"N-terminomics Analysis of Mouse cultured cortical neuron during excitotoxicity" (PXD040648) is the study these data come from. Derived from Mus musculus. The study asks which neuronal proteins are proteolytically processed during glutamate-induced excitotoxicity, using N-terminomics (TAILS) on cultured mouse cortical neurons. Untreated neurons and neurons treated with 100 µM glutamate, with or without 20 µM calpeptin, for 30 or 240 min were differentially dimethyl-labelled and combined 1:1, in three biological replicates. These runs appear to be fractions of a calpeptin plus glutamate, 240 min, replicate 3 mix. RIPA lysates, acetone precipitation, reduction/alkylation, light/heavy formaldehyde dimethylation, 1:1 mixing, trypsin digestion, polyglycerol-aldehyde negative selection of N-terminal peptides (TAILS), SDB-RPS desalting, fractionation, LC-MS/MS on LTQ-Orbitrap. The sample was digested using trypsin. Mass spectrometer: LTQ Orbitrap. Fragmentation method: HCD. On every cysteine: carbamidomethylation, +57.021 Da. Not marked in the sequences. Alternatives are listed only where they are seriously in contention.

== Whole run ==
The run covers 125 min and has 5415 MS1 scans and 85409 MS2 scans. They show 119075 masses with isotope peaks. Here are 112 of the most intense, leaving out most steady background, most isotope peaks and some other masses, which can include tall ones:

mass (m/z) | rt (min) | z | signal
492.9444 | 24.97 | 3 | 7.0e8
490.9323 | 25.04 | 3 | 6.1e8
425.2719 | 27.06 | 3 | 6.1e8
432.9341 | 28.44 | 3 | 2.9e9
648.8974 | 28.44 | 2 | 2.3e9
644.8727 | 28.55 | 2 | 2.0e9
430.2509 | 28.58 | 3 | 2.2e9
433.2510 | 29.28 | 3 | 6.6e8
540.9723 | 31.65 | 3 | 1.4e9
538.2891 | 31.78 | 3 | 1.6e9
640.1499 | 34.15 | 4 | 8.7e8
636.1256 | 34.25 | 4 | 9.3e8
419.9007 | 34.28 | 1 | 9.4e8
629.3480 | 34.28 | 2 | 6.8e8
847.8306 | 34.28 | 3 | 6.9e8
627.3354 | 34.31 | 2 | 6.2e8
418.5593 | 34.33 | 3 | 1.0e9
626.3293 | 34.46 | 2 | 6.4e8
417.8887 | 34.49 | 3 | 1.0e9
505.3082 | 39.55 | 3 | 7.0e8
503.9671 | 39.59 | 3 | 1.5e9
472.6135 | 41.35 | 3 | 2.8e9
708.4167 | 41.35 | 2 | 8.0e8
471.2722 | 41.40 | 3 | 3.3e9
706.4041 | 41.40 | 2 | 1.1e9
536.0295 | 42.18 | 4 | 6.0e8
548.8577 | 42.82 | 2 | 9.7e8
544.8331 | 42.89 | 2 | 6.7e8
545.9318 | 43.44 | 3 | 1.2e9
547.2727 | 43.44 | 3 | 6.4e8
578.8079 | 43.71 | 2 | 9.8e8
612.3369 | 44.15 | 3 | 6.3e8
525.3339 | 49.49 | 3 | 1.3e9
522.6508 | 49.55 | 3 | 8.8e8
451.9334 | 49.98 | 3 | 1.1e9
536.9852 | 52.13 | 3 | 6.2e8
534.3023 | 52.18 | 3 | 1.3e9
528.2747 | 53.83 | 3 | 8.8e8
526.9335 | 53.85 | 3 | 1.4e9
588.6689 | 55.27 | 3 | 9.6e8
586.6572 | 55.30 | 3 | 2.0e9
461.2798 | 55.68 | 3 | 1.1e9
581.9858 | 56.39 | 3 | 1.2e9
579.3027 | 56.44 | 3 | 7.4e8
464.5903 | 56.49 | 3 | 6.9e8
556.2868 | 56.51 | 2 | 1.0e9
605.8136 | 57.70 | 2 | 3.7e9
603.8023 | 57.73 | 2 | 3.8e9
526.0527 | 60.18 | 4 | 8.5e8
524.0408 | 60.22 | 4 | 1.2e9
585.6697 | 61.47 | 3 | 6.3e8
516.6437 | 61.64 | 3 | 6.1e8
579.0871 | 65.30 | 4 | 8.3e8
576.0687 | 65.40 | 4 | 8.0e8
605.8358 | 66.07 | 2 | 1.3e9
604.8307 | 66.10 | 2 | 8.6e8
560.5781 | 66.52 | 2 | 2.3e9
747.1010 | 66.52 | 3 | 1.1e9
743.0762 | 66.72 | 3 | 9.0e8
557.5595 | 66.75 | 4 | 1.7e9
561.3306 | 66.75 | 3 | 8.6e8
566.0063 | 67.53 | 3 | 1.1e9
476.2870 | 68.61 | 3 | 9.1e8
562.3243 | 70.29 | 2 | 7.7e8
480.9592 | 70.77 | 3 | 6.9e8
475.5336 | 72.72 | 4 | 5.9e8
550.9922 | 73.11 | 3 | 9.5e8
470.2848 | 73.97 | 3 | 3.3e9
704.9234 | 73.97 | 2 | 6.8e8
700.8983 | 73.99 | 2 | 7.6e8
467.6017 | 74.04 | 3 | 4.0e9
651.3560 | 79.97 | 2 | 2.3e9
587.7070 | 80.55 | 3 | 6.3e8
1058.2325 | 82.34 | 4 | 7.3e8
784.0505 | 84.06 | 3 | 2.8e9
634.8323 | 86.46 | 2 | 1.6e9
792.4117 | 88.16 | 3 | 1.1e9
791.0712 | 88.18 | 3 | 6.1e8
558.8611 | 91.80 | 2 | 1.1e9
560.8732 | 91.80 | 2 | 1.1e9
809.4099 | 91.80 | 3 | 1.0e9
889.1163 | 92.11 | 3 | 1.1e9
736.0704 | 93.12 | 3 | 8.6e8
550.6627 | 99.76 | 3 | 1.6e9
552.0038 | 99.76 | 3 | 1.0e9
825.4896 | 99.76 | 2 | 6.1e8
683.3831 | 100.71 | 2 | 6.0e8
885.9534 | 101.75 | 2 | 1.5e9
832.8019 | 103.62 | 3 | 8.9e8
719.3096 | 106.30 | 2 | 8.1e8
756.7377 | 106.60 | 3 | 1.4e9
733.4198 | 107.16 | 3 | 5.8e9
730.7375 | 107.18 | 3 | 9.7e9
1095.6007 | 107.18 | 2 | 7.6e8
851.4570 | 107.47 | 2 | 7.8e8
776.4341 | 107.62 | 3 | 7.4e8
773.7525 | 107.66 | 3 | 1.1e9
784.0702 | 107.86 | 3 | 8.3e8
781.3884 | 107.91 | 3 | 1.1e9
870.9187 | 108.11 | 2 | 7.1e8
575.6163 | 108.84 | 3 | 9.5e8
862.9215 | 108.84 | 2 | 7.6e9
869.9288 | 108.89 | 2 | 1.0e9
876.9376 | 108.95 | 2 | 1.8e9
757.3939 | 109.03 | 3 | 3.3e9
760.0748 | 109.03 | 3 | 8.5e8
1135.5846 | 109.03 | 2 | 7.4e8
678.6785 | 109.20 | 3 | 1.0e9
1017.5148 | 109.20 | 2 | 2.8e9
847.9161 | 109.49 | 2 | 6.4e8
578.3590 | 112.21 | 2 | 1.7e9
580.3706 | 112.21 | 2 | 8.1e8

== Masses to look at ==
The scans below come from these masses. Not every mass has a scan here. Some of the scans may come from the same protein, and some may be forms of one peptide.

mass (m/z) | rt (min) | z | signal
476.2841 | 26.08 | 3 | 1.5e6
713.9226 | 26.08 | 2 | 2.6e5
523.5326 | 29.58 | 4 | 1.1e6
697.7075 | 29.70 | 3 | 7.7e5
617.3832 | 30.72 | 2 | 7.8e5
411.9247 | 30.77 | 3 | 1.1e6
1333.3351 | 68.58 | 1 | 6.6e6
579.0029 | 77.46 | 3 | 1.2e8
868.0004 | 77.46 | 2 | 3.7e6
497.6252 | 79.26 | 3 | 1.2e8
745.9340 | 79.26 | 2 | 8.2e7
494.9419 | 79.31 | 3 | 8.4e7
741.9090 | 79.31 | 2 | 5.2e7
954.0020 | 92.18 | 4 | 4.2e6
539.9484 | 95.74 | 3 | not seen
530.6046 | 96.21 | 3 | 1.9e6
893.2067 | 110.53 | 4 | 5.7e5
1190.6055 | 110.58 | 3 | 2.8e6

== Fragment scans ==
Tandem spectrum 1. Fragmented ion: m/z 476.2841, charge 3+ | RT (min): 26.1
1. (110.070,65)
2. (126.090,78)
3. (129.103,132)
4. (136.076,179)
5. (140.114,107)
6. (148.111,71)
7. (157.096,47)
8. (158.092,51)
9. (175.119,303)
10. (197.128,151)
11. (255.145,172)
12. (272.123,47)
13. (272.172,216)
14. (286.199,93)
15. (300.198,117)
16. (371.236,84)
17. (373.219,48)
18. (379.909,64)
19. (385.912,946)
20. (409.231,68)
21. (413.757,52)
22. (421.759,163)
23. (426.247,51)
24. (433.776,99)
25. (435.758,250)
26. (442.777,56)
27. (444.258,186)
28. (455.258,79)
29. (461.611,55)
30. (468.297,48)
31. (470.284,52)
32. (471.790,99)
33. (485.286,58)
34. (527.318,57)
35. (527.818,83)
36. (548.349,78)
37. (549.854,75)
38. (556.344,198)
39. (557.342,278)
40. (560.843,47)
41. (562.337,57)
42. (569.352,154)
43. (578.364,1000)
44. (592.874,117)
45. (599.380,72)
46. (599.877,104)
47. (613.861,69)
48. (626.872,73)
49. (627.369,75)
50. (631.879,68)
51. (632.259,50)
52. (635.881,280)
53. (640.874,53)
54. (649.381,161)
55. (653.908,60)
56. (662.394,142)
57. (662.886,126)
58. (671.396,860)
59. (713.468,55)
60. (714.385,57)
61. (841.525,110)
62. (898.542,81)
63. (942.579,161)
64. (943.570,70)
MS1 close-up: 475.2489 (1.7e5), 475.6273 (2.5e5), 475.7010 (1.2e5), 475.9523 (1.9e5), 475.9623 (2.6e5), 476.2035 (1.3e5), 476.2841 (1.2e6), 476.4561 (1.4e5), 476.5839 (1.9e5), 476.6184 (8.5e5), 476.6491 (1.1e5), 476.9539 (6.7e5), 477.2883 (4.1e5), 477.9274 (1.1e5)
Top candidate: [Dimethyl]-GADGK[Dimethyl]TGAK[Dimethyl]IATPR, 90%
Protein: Isoform Tau-A of Microtubule-associated protein tau (Mapt, P10637-2) (or a close relative)
Peak assignments: {"y1": 175.119, "y2": 272.172, "y3": 373.219, "y4": 444.258, "y5": 557.342, "y6": 713.468, "y8": 841.525, "y9": 942.579, "y9^2+": 471.790, "y10^2+": 549.854, "y11^2+": 578.364, "y11^3+": 385.912, "y12^2+": 635.881, "y13^2+": 671.396, "b2": 157.096, "b3": 272.123, "b8": 714.385, "b9^2+": 435.758, "b11^2+": 527.818, "b13^2+": 626.872, "y1-NH3": 158.092, "y2-NH3": 255.145, "y4-H2O": 426.247, "y11-H2O^2+": 569.352, "y12-NH3^2+": 627.369, "y13-H2O^2+": 662.394, "y13-NH3^2+": 662.886, "a2": 129.103, "parent-H2O^3+": 470.284}

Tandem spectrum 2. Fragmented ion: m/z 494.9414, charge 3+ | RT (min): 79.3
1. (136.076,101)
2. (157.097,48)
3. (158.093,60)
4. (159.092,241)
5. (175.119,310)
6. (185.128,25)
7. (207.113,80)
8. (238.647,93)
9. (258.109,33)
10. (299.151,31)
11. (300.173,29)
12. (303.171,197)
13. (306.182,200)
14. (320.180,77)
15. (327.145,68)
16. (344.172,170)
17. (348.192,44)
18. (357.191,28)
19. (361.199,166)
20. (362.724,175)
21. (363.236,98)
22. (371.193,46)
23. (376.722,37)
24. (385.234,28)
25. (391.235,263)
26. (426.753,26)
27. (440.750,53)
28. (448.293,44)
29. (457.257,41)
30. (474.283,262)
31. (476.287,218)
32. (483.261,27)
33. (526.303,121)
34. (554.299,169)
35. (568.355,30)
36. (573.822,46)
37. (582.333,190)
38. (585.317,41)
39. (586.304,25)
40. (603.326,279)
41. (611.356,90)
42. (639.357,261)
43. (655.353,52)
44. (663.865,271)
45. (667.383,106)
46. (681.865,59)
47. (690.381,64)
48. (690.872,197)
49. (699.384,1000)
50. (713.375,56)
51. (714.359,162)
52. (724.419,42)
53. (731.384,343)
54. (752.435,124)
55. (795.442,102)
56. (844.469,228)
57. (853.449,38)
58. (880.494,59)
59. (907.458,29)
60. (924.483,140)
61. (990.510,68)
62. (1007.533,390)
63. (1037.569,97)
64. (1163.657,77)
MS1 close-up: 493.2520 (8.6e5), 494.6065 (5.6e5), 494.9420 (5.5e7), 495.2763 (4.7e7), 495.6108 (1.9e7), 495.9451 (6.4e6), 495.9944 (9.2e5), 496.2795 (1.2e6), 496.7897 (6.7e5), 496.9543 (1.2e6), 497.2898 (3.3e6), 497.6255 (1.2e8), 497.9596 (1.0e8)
Top candidate: [Dimethyl]-GAYK[Dimethyl]YIQELWR, 90%
Protein: Large ribosomal subunit protein eL15 (Rpl15, Q9CZM2)
Peak assignments: {"y1": 175.119, "y2": 361.199, "y3": 474.283, "y4": 603.326, "y5": 731.384, "y6": 844.469, "y7": 1007.533, "y8": 1163.657, "y8^2+": 582.333, "y9^2+": 663.865, "y10^2+": 699.384, "b2": 157.097, "b4": 476.287, "b4^2+": 238.647, "b5": 639.357, "b5^2+": 320.180, "b6": 752.435, "b6^2+": 376.722, "b7": 880.494, "b7^2+": 440.750, "y1-NH3": 158.093, "y2-NH3": 344.172, "y3-NH3": 457.257, "y4-H2O": 585.317, "y4-NH3": 586.304, "y5-H2O": 713.375, "y5-NH3": 714.359, "y5-H2O^2+": 357.191, "y7-NH3": 990.510, "y8-NH3^2+": 573.822, "y9-NH3^2+": 655.353, "y10-H2O^2+": 690.381, "y10-NH3^2+": 690.872, "a4": 448.293, "a5": 611.356, "int QE": 258.109, "int LW": 300.173, "int IQE": 371.193, "int AYK[Dimethyl]": 391.235, "int YK[Dimethyl]Y": 483.261, "int AYK[Dimethyl]Y": 554.299, "imm. Y": 136.076, "imm. W": 159.092}

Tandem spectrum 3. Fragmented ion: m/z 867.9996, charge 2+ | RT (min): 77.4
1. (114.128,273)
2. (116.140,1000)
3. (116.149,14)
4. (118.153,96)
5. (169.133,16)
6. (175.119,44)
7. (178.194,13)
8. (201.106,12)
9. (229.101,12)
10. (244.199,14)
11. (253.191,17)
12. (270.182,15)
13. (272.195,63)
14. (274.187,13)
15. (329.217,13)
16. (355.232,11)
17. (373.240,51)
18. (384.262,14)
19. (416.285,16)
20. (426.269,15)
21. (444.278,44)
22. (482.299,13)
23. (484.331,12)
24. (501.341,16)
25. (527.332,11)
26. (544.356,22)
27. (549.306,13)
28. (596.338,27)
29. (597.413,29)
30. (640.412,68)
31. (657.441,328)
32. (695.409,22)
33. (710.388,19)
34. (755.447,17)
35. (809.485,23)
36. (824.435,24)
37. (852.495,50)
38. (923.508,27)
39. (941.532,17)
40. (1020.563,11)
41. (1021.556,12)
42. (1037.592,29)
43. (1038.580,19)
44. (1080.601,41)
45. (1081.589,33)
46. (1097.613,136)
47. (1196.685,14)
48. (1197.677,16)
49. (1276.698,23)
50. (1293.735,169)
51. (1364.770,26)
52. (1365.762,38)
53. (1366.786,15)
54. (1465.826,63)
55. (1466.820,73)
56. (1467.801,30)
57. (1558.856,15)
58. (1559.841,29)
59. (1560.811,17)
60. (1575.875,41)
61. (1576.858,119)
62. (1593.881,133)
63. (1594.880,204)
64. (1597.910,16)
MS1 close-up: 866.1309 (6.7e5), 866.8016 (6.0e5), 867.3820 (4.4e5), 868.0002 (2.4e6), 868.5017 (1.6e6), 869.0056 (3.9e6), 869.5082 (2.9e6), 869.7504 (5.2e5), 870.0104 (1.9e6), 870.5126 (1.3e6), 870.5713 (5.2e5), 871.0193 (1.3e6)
Top candidate: [Dimethyl]-LQTAPVPMPDLK[Dimethyl]NVR, 90%
Protein: Isoform Tau-A of Microtubule-associated protein tau (Mapt, P10637-2) (or a close relative)
Peak assignments: {"y1": 175.119, "y2": 274.187, "y4": 544.356, "y5": 657.441, "y9": 1097.613, "y9^2+": 549.306, "y10": 1196.685, "y11": 1293.735, "y12": 1364.770, "y13": 1465.826, "y14": 1593.881, "b2": 270.182, "y4-NH3": 527.332, "y5-NH3": 640.412, "y6-NH3": 755.447, "y7-NH3": 852.495, "y11-NH3": 1276.698, "y14-H2O": 1575.875, "y14-NH3": 1576.858, "a1": 114.128, "int PM-CO": 201.106, "int PM": 229.101, "int LK[Dimethyl]N": 384.262, "int PDLK[Dimethyl]": 482.299, "int PDLK[Dimethyl]N": 596.338, "int PDLK[Dimethyl]NV": 695.409, "int PMPDLK[Dimethyl]": 710.388, "y12 isotope": 1365.762, "y13 isotope": 1466.820, "y14 isotope": 1594.880}

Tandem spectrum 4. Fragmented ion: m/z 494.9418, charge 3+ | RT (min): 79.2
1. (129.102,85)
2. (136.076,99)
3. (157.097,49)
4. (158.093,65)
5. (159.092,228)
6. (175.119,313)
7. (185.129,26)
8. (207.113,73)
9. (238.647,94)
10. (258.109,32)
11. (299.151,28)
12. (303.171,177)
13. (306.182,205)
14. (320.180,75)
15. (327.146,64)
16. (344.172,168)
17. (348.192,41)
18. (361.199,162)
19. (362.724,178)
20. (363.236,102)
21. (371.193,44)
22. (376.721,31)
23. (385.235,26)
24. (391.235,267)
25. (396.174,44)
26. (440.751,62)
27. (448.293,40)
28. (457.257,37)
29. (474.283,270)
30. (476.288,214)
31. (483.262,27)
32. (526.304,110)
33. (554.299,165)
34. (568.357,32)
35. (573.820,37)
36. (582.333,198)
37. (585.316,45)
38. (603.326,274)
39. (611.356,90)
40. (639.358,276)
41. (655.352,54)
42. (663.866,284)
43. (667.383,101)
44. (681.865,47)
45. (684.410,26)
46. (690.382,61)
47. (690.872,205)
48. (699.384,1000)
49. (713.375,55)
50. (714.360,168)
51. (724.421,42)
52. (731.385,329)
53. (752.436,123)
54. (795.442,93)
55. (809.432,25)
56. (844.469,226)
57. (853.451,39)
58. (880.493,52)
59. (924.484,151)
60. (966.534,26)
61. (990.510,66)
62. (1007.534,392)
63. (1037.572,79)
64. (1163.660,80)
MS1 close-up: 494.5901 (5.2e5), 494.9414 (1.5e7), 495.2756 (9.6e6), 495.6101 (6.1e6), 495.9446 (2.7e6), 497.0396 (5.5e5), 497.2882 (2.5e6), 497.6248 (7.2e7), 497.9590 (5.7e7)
The same precursor as scan 2 and at about the same time. Recurring here: scan 2's y4, y5, y6, y7, y8, y8^2+, y9^2+ and y10^2+.
Top candidate: [Dimethyl]-GAYK[Dimethyl]YIQELWR, 90%
Protein: Large ribosomal subunit protein eL15 (Rpl15, Q9CZM2)
Peak assignments: {"y1": 175.119, "y2": 361.199, "y3": 474.283, "y4": 603.326, "y5": 731.385, "y6": 844.469, "y7": 1007.534, "y8": 1163.660, "y8^2+": 582.333, "y9^2+": 663.866, "y10^2+": 699.384, "b2": 157.097, "b4": 476.288, "b4^2+": 238.647, "b5": 639.358, "b5^2+": 320.180, "b6": 752.436, "b6^2+": 376.721, "b7": 880.493, "b7^2+": 440.751, "y1-NH3": 158.093, "y2-NH3": 344.172, "y3-NH3": 457.257, "y4-H2O": 585.316, "y5-H2O": 713.375, "y5-NH3": 714.360, "y7-NH3": 990.510, "y8-NH3^2+": 573.820, "y9-NH3^2+": 655.352, "y10-H2O^2+": 690.382, "y10-NH3^2+": 690.872, "a2": 129.102, "a4": 448.293, "a5": 611.356, "int QE": 258.109, "int IQE": 371.193, "int AYK[Dimethyl]": 391.235, "int YK[Dimethyl]Y": 483.262, "int AYK[Dimethyl]Y": 554.299, "imm. Y": 136.076, "imm. W": 159.092}

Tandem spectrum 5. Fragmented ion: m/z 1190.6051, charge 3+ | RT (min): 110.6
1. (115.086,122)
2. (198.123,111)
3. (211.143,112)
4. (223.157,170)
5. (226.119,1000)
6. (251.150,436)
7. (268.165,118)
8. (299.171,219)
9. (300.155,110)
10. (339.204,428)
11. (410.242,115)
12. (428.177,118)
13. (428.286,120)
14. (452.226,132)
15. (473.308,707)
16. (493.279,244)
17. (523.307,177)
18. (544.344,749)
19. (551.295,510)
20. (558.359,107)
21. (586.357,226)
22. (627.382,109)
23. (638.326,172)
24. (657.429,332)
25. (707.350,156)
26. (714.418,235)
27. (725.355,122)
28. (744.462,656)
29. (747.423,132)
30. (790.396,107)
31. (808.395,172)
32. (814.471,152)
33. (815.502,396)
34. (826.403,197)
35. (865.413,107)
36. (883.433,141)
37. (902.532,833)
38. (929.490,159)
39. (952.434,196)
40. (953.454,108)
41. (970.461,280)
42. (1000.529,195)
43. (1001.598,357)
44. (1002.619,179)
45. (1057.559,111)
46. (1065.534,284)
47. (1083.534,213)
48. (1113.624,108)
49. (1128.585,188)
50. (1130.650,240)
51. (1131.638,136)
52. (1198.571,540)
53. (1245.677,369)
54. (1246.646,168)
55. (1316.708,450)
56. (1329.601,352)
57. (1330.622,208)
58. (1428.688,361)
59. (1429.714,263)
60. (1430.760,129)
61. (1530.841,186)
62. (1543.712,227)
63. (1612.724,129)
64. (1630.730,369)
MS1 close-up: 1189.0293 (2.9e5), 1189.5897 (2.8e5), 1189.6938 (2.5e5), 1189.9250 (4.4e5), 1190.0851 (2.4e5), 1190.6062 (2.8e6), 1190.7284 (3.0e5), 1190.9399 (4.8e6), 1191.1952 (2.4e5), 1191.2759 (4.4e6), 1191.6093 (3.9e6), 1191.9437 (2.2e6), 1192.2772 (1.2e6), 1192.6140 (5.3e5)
Top candidate: HLSNVSSTGSIDMVDSPQLATLADEVSASLAK[Dimethyl]QGL, 90%
Protein: Isoform Tau-A of Microtubule-associated protein tau (Mapt, P10637-2) (or a close relative)
Peak assignments: {"y4": 473.308, "y5": 544.344, "y6": 657.429, "y7": 744.462, "y8": 815.502, "y9": 902.532, "y10": 1001.598, "y11": 1130.650, "y12": 1245.677, "y13": 1316.708, "y15": 1530.841, "b2": 251.150, "b4": 452.226, "b5": 551.295, "b6": 638.326, "b7": 725.355, "b8": 826.403, "b9": 883.433, "b10": 970.461, "b11": 1083.534, "b12": 1198.571, "b13": 1329.601, "b14": 1428.688, "b15": 1543.712, "b16": 1630.730, "y3-H2O": 299.171, "y3-NH3": 300.155, "y11-NH3": 1113.624, "b7-H2O": 707.350, "b8-H2O": 808.395, "b9-H2O": 865.413, "b11-H2O": 1065.534, "b16-H2O": 1612.724, "a2": 223.157, "int PQ-CO": 198.123, "int PQ": 226.119, "int PQL": 339.204, "int PQLA": 410.242, "int DSPQ": 428.177, "int SLAK[Dimethyl]": 428.286}

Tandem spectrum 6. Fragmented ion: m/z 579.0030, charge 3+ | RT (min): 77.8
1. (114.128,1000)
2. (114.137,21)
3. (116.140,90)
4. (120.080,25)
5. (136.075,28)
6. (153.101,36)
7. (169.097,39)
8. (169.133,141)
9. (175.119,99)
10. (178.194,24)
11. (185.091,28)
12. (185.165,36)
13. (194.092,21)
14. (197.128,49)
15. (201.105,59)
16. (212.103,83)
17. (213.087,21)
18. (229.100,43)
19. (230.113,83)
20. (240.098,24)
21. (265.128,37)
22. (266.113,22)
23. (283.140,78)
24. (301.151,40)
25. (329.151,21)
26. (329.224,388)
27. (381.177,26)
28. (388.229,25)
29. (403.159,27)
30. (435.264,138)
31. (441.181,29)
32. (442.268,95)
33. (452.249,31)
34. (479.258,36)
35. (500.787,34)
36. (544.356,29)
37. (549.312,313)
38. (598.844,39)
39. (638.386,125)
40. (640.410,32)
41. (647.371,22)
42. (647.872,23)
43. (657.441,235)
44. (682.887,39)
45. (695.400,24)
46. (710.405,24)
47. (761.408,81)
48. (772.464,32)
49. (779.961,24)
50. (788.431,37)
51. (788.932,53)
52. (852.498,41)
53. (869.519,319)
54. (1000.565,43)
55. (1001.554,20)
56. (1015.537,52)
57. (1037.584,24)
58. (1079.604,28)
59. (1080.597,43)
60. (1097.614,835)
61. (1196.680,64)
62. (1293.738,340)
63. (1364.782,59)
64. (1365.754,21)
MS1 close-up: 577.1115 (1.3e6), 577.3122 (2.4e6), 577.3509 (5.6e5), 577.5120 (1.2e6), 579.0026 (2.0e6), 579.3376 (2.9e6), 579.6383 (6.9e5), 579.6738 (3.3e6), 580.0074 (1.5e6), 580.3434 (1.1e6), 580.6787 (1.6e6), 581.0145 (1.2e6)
The same neutral mass as scan 3, in a different charge state and at about the same time. Recurring here: that scan's y1, y4, y5, y9, y9^2+, y10, y11 and y12.
Top candidate: [Dimethyl]-LQTAPVPMPDLK[Dimethyl]NVR, 90%
Protein: Isoform Tau-A of Microtubule-associated protein tau (Mapt, P10637-2) (or a close relative)
Peak assignments: {"y1": 175.119, "y3": 388.229, "y4": 544.356, "y5": 657.441, "y5^2+": 329.224, "y6": 772.464, "y7": 869.519, "y7^2+": 435.264, "y8": 1000.565, "y8^2+": 500.787, "y9": 1097.614, "y9^2+": 549.312, "y10": 1196.680, "y10^2+": 598.844, "y11": 1293.738, "y11^2+": 647.371, "y12": 1364.782, "y12^2+": 682.887, "b4": 442.268, "b6": 638.386, "y5-NH3": 640.410, "y7-NH3": 852.498, "y9-H2O": 1079.604, "y9-NH3": 1080.597, "y14-H2O^2+": 788.431, "y14-NH3^2+": 788.932, "a1": 114.128, "int AP": 169.097, "int PV-CO": 169.133, "int PD-CO": 185.091, "int PV": 197.128, "int PM-CO": 201.105, "int QT-H2O": 212.103, "int PD": 213.087, "int PM": 229.100, "int QT": 230.113, "int QTA-H2O": 283.140, "int QTA": 301.151, "int PMPD": 441.181, "y11^2+ isotope": 647.872}

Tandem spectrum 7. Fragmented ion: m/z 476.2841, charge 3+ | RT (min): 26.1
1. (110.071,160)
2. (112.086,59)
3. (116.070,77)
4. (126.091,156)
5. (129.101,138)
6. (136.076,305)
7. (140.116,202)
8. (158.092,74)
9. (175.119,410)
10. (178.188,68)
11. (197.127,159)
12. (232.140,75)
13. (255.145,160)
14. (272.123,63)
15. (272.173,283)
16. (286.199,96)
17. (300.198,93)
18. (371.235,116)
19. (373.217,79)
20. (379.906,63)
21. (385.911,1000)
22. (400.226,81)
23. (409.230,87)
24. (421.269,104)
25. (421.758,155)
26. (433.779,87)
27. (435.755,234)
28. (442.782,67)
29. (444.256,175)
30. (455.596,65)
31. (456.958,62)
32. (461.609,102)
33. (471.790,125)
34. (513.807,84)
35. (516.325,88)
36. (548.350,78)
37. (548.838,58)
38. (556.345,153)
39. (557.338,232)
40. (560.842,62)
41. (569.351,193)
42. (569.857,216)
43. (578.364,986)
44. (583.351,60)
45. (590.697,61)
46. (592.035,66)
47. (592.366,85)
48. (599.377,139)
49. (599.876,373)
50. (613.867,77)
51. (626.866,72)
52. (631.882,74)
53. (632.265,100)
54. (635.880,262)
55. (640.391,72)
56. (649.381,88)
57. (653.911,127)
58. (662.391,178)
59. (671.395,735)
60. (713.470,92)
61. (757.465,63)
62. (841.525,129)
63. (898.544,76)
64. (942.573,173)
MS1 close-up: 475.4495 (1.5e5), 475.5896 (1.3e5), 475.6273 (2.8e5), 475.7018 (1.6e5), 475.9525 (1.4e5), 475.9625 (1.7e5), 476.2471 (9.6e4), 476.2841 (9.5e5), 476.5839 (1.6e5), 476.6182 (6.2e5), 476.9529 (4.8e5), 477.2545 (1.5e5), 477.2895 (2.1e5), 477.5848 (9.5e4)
Same precursor as scan 1 and at about the same time. The peaks in common include that scan's y6, y8, y9, y9^2+, y11^2+, y11^3+, y12^2+ and y13^2+.
Top candidate: [Dimethyl]-GADGK[Dimethyl]TGAK[Dimethyl]IATPR, 90%
Protein: Isoform Tau-A of Microtubule-associated protein tau (Mapt, P10637-2) (or a close relative)
Peak assignments: {"y1": 175.119, "y2": 272.173, "y3": 373.217, "y4": 444.256, "y5": 557.338, "y6": 713.470, "y8": 841.525, "y8^2+": 421.269, "y9": 942.573, "y9^2+": 471.790, "y11^2+": 578.364, "y11^3+": 385.911, "y12^2+": 635.880, "y13^2+": 671.395, "b3": 272.123, "b9^2+": 435.755, "b13^2+": 626.866, "y1-NH3": 158.092, "y2-NH3": 255.145, "y13-H2O^2+": 662.391, "a2": 129.101, "imm. R-NH3": 112.086}

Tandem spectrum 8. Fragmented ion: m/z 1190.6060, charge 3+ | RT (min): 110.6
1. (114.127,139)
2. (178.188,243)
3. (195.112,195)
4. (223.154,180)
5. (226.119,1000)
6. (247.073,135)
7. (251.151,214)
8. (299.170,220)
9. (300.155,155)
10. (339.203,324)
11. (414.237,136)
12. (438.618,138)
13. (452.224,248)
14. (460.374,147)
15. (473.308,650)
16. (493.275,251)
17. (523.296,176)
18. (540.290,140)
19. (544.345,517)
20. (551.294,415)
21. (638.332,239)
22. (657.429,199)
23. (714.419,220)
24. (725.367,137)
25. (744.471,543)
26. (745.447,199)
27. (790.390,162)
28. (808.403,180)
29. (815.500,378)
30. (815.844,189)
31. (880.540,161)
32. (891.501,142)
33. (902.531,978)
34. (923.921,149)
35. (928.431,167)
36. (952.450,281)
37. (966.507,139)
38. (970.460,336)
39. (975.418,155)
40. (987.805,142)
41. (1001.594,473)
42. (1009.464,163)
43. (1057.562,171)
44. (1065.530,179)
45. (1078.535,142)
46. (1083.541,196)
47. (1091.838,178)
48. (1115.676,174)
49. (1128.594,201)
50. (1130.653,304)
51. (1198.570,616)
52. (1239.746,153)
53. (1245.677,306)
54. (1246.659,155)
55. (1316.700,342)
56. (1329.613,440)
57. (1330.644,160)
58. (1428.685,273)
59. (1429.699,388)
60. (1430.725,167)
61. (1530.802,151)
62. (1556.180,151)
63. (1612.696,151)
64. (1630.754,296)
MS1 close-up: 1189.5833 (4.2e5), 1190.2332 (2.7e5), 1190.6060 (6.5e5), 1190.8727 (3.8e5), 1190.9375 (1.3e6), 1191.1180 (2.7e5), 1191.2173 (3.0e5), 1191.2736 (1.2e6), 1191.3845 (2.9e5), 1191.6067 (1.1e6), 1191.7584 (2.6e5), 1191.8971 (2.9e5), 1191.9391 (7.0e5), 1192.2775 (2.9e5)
Same precursor as scan 5 and at about the same time. The peaks in common include that scan's y6, y7, y8, y9, y10, y11, y12 and y13.
Top candidate: HLSNVSSTGSIDMVDSPQLATLADEVSASLAK[Dimethyl]QGL, 90%
Protein: Isoform Tau-A of Microtubule-associated protein tau (Mapt, P10637-2) (or a close relative)
Peak assignments: {"y4": 473.308, "y5": 544.345, "y6": 657.429, "y7": 744.471, "y8": 815.500, "y9": 902.531, "y10": 1001.594, "y11": 1130.653, "y12": 1245.677, "y13": 1316.700, "b2": 251.151, "b4": 452.224, "b5": 551.294, "b6": 638.332, "b7": 725.367, "b10": 970.460, "b11": 1083.541, "b12": 1198.570, "b13": 1329.613, "b14": 1428.685, "b16": 1630.754, "b18^2+": 928.431, "y3-H2O": 299.170, "y3-NH3": 300.155, "b8-H2O": 808.403, "b10-H2O": 952.450, "b11-H2O": 1065.530, "a2": 223.154, "a5": 523.296, "int PQ": 226.119, "int DM": 247.073, "int PQL": 339.203, "int LSNV": 414.237, "b14 isotope": 1429.699}

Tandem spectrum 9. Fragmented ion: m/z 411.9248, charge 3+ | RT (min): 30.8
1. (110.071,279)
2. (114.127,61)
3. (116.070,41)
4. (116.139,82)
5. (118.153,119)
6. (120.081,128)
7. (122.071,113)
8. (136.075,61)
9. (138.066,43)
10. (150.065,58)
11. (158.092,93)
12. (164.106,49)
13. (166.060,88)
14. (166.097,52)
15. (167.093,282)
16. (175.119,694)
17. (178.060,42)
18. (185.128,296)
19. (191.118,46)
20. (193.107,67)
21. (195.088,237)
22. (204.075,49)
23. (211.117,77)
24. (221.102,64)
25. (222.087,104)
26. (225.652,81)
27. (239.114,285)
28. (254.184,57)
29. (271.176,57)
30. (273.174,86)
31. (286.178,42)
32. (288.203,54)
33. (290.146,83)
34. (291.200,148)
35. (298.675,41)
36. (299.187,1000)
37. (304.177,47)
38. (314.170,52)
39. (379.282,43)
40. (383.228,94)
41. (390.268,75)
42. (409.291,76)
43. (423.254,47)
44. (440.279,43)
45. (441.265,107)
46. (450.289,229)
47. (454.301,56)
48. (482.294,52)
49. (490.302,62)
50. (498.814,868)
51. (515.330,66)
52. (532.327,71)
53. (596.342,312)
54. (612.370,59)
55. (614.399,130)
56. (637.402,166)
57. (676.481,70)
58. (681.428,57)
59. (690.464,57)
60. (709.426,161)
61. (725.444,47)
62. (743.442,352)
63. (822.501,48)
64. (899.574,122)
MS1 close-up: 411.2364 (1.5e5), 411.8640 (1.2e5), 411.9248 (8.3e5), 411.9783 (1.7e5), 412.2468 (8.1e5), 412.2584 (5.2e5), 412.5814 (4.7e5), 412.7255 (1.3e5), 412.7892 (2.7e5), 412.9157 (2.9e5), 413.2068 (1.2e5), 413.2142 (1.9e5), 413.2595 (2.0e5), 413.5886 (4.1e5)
Top candidate: [Dimethyl:2H(4)]-SEK[Dimethyl:2H(4)]LDFK[Dimethyl:2H(4)]DR, 90%
Protein: Isoform Tau-A of Microtubule-associated protein tau (Mapt, P10637-2) (or a close relative)
Peak assignments: {"y1": 175.119, "y2": 290.146, "y3^2+": 225.652, "y4^2+": 299.187, "b3": 409.291, "b5": 637.402, "y1-NH3": 158.092, "int DFK[Dimethyl:2H(4)]": 423.254, "imm. F": 120.081}

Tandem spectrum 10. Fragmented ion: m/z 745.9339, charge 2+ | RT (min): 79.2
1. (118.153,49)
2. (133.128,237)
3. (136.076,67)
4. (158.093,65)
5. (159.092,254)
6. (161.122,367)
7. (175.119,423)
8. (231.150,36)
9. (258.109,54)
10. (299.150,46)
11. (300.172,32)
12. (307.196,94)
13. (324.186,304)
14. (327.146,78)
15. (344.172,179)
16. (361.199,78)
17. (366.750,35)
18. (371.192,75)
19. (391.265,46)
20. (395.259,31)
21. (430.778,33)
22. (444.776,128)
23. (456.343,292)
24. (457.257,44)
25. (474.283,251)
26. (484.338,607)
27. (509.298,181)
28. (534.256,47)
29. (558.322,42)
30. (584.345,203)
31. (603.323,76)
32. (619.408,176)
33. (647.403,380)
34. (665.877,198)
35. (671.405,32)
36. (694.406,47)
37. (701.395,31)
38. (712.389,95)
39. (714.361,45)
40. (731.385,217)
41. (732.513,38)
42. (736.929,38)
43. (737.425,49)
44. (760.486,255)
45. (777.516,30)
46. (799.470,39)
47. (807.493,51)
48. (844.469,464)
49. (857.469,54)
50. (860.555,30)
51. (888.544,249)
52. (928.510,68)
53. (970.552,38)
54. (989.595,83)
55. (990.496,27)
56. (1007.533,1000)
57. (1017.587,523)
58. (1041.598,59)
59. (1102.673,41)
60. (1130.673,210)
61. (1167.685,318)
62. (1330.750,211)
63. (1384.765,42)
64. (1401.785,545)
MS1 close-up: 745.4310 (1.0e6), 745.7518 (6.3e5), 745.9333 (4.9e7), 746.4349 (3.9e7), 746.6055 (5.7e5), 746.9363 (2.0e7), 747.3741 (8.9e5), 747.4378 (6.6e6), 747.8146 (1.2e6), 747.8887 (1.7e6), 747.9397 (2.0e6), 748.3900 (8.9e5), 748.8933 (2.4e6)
Compared with scan 4, the neutral mass is about 8.05 Da heavier. The peaks in common include that scan's y1, y2, y3, y4, y5, y6 and y7. Shifted by that mass, divided by the ion's charge: scan 4's b4 to 484.338, b5 to 647.403, b6 to 760.486, b7 to 888.544, b7^2+ to 444.776.
Top candidate: [Dimethyl:2H(4)]-GAYK[Dimethyl:2H(4)]YIQELWR, 90%
Protein: Large ribosomal subunit protein eL15 (Rpl15, Q9CZM2)
Peak assignments: {"y1": 175.119, "y2": 361.199, "y3": 474.283, "y4": 603.323, "y5": 731.385, "y6": 844.469, "y7": 1007.533, "y8": 1167.685, "y8^2+": 584.345, "y9": 1330.750, "y9^2+": 665.877, "y10": 1401.785, "y10^2+": 701.395, "b2": 161.122, "b3": 324.186, "b4": 484.338, "b5": 647.403, "b6": 760.486, "b7": 888.544, "b7^2+": 444.776, "b8": 1017.587, "b8^2+": 509.298, "b9": 1130.673, "y1-NH3": 158.093, "y2-NH3": 344.172, "y3-NH3": 457.257, "y5-NH3": 714.361, "y10-NH3": 1384.765, "a2": 133.128, "a4": 456.343, "a5": 619.408, "a7": 860.555, "a8": 989.595, "a9": 1102.673, "parent-H2O^2+": 736.929, "parent-NH3^2+": 737.425, "int QE": 258.109, "int LW": 300.172, "int IQE": 371.192, "int AYK[Dimethyl:2H(4)]": 395.259, "int YIQE": 534.256, "int AYK[Dimethyl:2H(4)]Y": 558.322, "imm. Y": 136.076, "imm. W": 159.092}

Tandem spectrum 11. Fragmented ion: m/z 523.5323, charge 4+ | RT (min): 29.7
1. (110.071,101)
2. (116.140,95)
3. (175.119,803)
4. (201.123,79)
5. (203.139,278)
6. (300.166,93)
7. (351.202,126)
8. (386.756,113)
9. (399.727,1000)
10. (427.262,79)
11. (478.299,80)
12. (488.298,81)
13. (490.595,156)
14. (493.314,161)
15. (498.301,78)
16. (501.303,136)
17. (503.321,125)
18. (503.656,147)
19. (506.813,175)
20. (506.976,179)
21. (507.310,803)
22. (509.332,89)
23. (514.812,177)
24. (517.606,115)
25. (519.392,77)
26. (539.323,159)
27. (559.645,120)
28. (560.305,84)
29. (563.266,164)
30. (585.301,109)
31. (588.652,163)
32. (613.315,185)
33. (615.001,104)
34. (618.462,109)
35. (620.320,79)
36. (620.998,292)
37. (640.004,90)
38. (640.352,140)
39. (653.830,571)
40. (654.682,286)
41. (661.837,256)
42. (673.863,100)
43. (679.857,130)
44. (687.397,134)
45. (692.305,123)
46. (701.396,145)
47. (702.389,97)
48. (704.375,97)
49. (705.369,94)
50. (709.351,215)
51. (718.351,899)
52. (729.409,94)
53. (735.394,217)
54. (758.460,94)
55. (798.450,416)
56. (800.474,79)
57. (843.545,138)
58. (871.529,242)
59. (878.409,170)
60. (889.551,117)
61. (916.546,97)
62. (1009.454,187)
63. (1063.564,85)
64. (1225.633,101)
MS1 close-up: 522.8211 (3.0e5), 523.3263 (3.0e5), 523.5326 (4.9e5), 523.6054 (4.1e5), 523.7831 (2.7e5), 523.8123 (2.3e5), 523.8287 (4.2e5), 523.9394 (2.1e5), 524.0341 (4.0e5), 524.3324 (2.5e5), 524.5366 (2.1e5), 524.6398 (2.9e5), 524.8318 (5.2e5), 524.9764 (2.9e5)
Top candidate: [Dimethyl]-TTPSPK[Dimethyl]TPPGSGEPPK[Dimethyl]SGER, 40%
Protein: Isoform Tau-A of Microtubule-associated protein tau (Mapt, P10637-2) (or a close relative), if the peptide is right
Peak assignments: {"y1": 175.119, "y6": 701.396, "y6^2+": 351.202, "y7": 798.450, "y7^2+": 399.727, "y12": 1225.633, "y12^2+": 613.315, "y13^2+": 661.837, "y16^3+": 559.645, "y17^3+": 588.652, "y18^3+": 620.998, "y19^3+": 654.682, "b15-H2O^2+": 735.394, "a2": 203.139, "int PSPK[Dimethyl]T": 539.323}

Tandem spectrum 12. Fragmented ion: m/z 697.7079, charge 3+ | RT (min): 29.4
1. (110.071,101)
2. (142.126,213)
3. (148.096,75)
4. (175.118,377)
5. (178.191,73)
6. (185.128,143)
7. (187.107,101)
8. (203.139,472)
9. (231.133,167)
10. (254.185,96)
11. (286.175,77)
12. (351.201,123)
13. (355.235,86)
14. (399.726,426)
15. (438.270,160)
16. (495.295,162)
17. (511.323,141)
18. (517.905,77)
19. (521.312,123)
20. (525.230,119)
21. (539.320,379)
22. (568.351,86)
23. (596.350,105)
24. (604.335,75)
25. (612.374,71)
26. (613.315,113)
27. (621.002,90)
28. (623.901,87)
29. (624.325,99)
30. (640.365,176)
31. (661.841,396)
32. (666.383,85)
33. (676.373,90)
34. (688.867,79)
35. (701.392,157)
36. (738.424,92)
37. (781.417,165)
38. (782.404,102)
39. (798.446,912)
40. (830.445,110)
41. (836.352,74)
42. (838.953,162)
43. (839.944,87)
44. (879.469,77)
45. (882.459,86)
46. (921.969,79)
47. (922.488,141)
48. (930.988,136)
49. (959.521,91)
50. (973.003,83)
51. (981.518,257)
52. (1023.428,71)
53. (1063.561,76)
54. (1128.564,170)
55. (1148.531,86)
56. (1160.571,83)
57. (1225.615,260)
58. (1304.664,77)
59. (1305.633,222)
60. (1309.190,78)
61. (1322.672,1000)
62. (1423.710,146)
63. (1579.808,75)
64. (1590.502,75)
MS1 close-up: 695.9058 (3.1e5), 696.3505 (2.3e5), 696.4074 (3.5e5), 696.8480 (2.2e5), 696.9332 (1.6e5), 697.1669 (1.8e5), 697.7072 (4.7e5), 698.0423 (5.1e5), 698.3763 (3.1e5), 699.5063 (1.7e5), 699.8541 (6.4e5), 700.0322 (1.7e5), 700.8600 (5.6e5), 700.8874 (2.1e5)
Top candidate: [Dimethyl]-TTPSPK[Dimethyl]TPPGSGEPPK[Dimethyl]SGER, 90%
Protein: Isoform Tau-A of Microtubule-associated protein tau (Mapt, P10637-2) (or a close relative)
Peak assignments: {"y1": 175.118, "y5": 604.335, "y6": 701.392, "y6^2+": 351.201, "y7": 798.446, "y7^2+": 399.726, "y11": 1128.564, "y12": 1225.615, "y12^2+": 613.315, "y13": 1322.672, "y13^2+": 661.841, "y14": 1423.710, "y16^2+": 838.953, "y17^2+": 882.459, "y18^2+": 930.988, "y18^3+": 621.002, "y19^2+": 981.518, "b2": 231.133, "y7-NH3": 781.417, "y13-H2O": 1304.664, "y13-NH3": 1305.633, "y16-NH3^2+": 830.445, "y18-NH3^2+": 922.488, "y19-NH3^2+": 973.003, "a2": 203.139, "int PK[Dimethyl]": 254.185, "int PK[Dimethyl]T": 355.235, "int PSPK[Dimethyl]": 438.270, "int PPK[Dimethyl]SG": 495.295, "int PPGSGE": 525.230, "int PSPK[Dimethyl]T": 539.320}

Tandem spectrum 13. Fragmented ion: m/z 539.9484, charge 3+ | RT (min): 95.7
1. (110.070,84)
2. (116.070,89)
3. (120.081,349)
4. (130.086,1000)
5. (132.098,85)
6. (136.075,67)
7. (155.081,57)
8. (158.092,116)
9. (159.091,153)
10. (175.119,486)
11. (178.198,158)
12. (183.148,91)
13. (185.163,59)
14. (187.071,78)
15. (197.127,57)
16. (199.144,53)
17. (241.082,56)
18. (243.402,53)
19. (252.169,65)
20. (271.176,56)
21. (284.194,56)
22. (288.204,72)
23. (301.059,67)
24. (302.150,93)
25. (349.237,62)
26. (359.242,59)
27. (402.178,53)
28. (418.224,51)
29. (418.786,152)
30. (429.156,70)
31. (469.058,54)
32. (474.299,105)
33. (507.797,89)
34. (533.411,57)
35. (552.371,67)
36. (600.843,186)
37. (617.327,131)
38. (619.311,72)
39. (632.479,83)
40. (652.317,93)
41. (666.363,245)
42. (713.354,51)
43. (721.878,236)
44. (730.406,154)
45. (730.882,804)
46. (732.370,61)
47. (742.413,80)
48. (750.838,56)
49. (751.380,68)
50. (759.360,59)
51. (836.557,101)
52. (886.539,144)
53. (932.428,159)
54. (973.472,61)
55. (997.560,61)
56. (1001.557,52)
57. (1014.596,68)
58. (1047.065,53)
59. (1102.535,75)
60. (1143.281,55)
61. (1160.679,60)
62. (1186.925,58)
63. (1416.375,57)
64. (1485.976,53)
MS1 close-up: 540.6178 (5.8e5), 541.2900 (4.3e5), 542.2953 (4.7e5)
Top candidate: [Dimethyl]-EEMWQK[Dimethyl]IEELAR, 90%
Protein: Serine/threonine-protein phosphatase 2A 56 kDa regulatory subunit (Ppp2r5d, Q7TNL5)
Peak assignments: {"y1": 175.119, "y3": 359.242, "y5": 617.327, "y6": 730.406, "y7": 886.539, "y8": 1014.596, "y8^2+": 507.797, "y9^2+": 600.843, "y10^2+": 666.363, "y11^2+": 730.882, "y1-NH3": 158.092, "y11-H2O^2+": 721.878, "b11-H2O^2+": 713.354, "a1": 130.086, "imm. W": 159.091}

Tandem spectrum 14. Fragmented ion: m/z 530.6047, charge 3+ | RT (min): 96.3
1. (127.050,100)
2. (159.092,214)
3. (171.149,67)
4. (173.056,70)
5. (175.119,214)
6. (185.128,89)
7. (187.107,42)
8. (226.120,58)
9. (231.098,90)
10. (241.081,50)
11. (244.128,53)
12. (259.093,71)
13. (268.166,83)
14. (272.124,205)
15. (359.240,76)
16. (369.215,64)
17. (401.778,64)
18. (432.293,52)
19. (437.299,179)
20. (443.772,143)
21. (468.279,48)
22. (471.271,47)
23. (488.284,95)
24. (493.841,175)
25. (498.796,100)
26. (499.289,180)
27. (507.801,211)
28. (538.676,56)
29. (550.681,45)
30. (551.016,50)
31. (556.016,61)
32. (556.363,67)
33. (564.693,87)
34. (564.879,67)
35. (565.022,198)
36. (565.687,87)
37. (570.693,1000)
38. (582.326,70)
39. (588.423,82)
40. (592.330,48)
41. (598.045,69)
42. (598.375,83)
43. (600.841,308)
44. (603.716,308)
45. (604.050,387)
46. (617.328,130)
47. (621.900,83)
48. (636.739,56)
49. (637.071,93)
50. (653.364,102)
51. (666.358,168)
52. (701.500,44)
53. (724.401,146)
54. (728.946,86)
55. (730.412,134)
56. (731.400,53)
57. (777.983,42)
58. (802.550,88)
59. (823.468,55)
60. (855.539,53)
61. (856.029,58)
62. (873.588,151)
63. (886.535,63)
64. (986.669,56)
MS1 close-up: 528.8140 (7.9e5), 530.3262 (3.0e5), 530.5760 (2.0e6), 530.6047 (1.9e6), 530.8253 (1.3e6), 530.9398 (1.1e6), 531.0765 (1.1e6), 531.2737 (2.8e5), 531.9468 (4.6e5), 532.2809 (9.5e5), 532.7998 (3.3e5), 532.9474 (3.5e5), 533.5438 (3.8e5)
Against scan 13, this peptide measures about 28.03 Da lighter. Recurring here: scan 13's y1, y3, y5, y6, y7, y8^2+, y9^2+ and y10^2+.
Top candidate: EEMWQK[Dimethyl]IEELAR, 90%
Protein: Serine/threonine-protein phosphatase 2A 56 kDa regulatory subunit (Ppp2r5d, Q7TNL5)
Peak assignments: {"y1": 175.119, "y3": 359.240, "y4": 488.284, "y5": 617.328, "y6": 730.412, "y7": 886.535, "y7^2+": 443.772, "y8^2+": 507.801, "y9^2+": 600.841, "y10^2+": 666.358, "b2": 259.093, "y8-H2O^2+": 498.796, "y8-NH3^2+": 499.289, "y9-NH3^2+": 592.330, "b2-H2O": 241.081, "a2": 231.098, "int WQK[Dimethyl]": 471.271, "imm. W": 159.092}

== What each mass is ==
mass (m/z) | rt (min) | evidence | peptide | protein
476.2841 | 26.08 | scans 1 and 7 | [Dimethyl]-GADGK[Dimethyl]TGAK[Dimethyl]IATPR | Mapt (or a close relative)
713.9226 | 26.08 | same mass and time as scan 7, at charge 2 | [Dimethyl]-GADGK[Dimethyl]TGAK[Dimethyl]IATPR | Mapt (or a close relative)
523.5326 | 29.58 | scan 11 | [Dimethyl]-TTPSPK[Dimethyl]TPPGSGEPPK[Dimethyl]SGER (only a guess) | Mapt (or a close relative), if the peptide is right
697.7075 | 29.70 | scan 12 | [Dimethyl]-TTPSPK[Dimethyl]TPPGSGEPPK[Dimethyl]SGER | Mapt (or a close relative)
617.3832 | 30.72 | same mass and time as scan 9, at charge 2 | [Dimethyl:2H(4)]-SEK[Dimethyl:2H(4)]LDFK[Dimethyl:2H(4)]DR | Mapt (or a close relative)
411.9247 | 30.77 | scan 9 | [Dimethyl:2H(4)]-SEK[Dimethyl:2H(4)]LDFK[Dimethyl:2H(4)]DR | Mapt (or a close relative)
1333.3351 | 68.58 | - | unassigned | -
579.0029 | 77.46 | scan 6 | [Dimethyl]-LQTAPVPMPDLK[Dimethyl]NVR | Mapt (or a close relative)
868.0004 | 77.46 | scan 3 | [Dimethyl]-LQTAPVPMPDLK[Dimethyl]NVR | Mapt (or a close relative)
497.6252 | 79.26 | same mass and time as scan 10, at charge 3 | [Dimethyl:2H(4)]-GAYK[Dimethyl:2H(4)]YIQELWR | Rpl15
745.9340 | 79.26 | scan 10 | [Dimethyl:2H(4)]-GAYK[Dimethyl:2H(4)]YIQELWR | Rpl15
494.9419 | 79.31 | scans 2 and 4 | [Dimethyl]-GAYK[Dimethyl]YIQELWR | Rpl15
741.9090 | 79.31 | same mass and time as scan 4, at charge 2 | [Dimethyl]-GAYK[Dimethyl]YIQELWR | Rpl15
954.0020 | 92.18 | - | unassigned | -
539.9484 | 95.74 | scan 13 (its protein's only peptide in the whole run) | [Dimethyl]-EEMWQK[Dimethyl]IEELAR | Ppp2r5d (rests on one peptide)
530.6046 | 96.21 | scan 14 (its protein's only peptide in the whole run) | EEMWQK[Dimethyl]IEELAR | Ppp2r5d (rests on one peptide)
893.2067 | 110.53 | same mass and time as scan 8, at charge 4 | HLSNVSSTGSIDMVDSPQLATLADEVSASLAK[Dimethyl]QGL | Mapt (or a close relative)
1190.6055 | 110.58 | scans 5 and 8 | HLSNVSSTGSIDMVDSPQLATLADEVSASLAK[Dimethyl]QGL | Mapt (or a close relative)

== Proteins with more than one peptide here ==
- Scans 1, 3, 5, 6, 7, 8, 9 and 12: 5 peptides of Isoform Tau-A of Microtubule-associated protein tau (Mapt, P10637-2). These scans cover residues 131-144, 164-183, 232-246, 330-338 and 396-430 of its 430 residues. Each could also come from a close relative. Scan 11 may belong here too.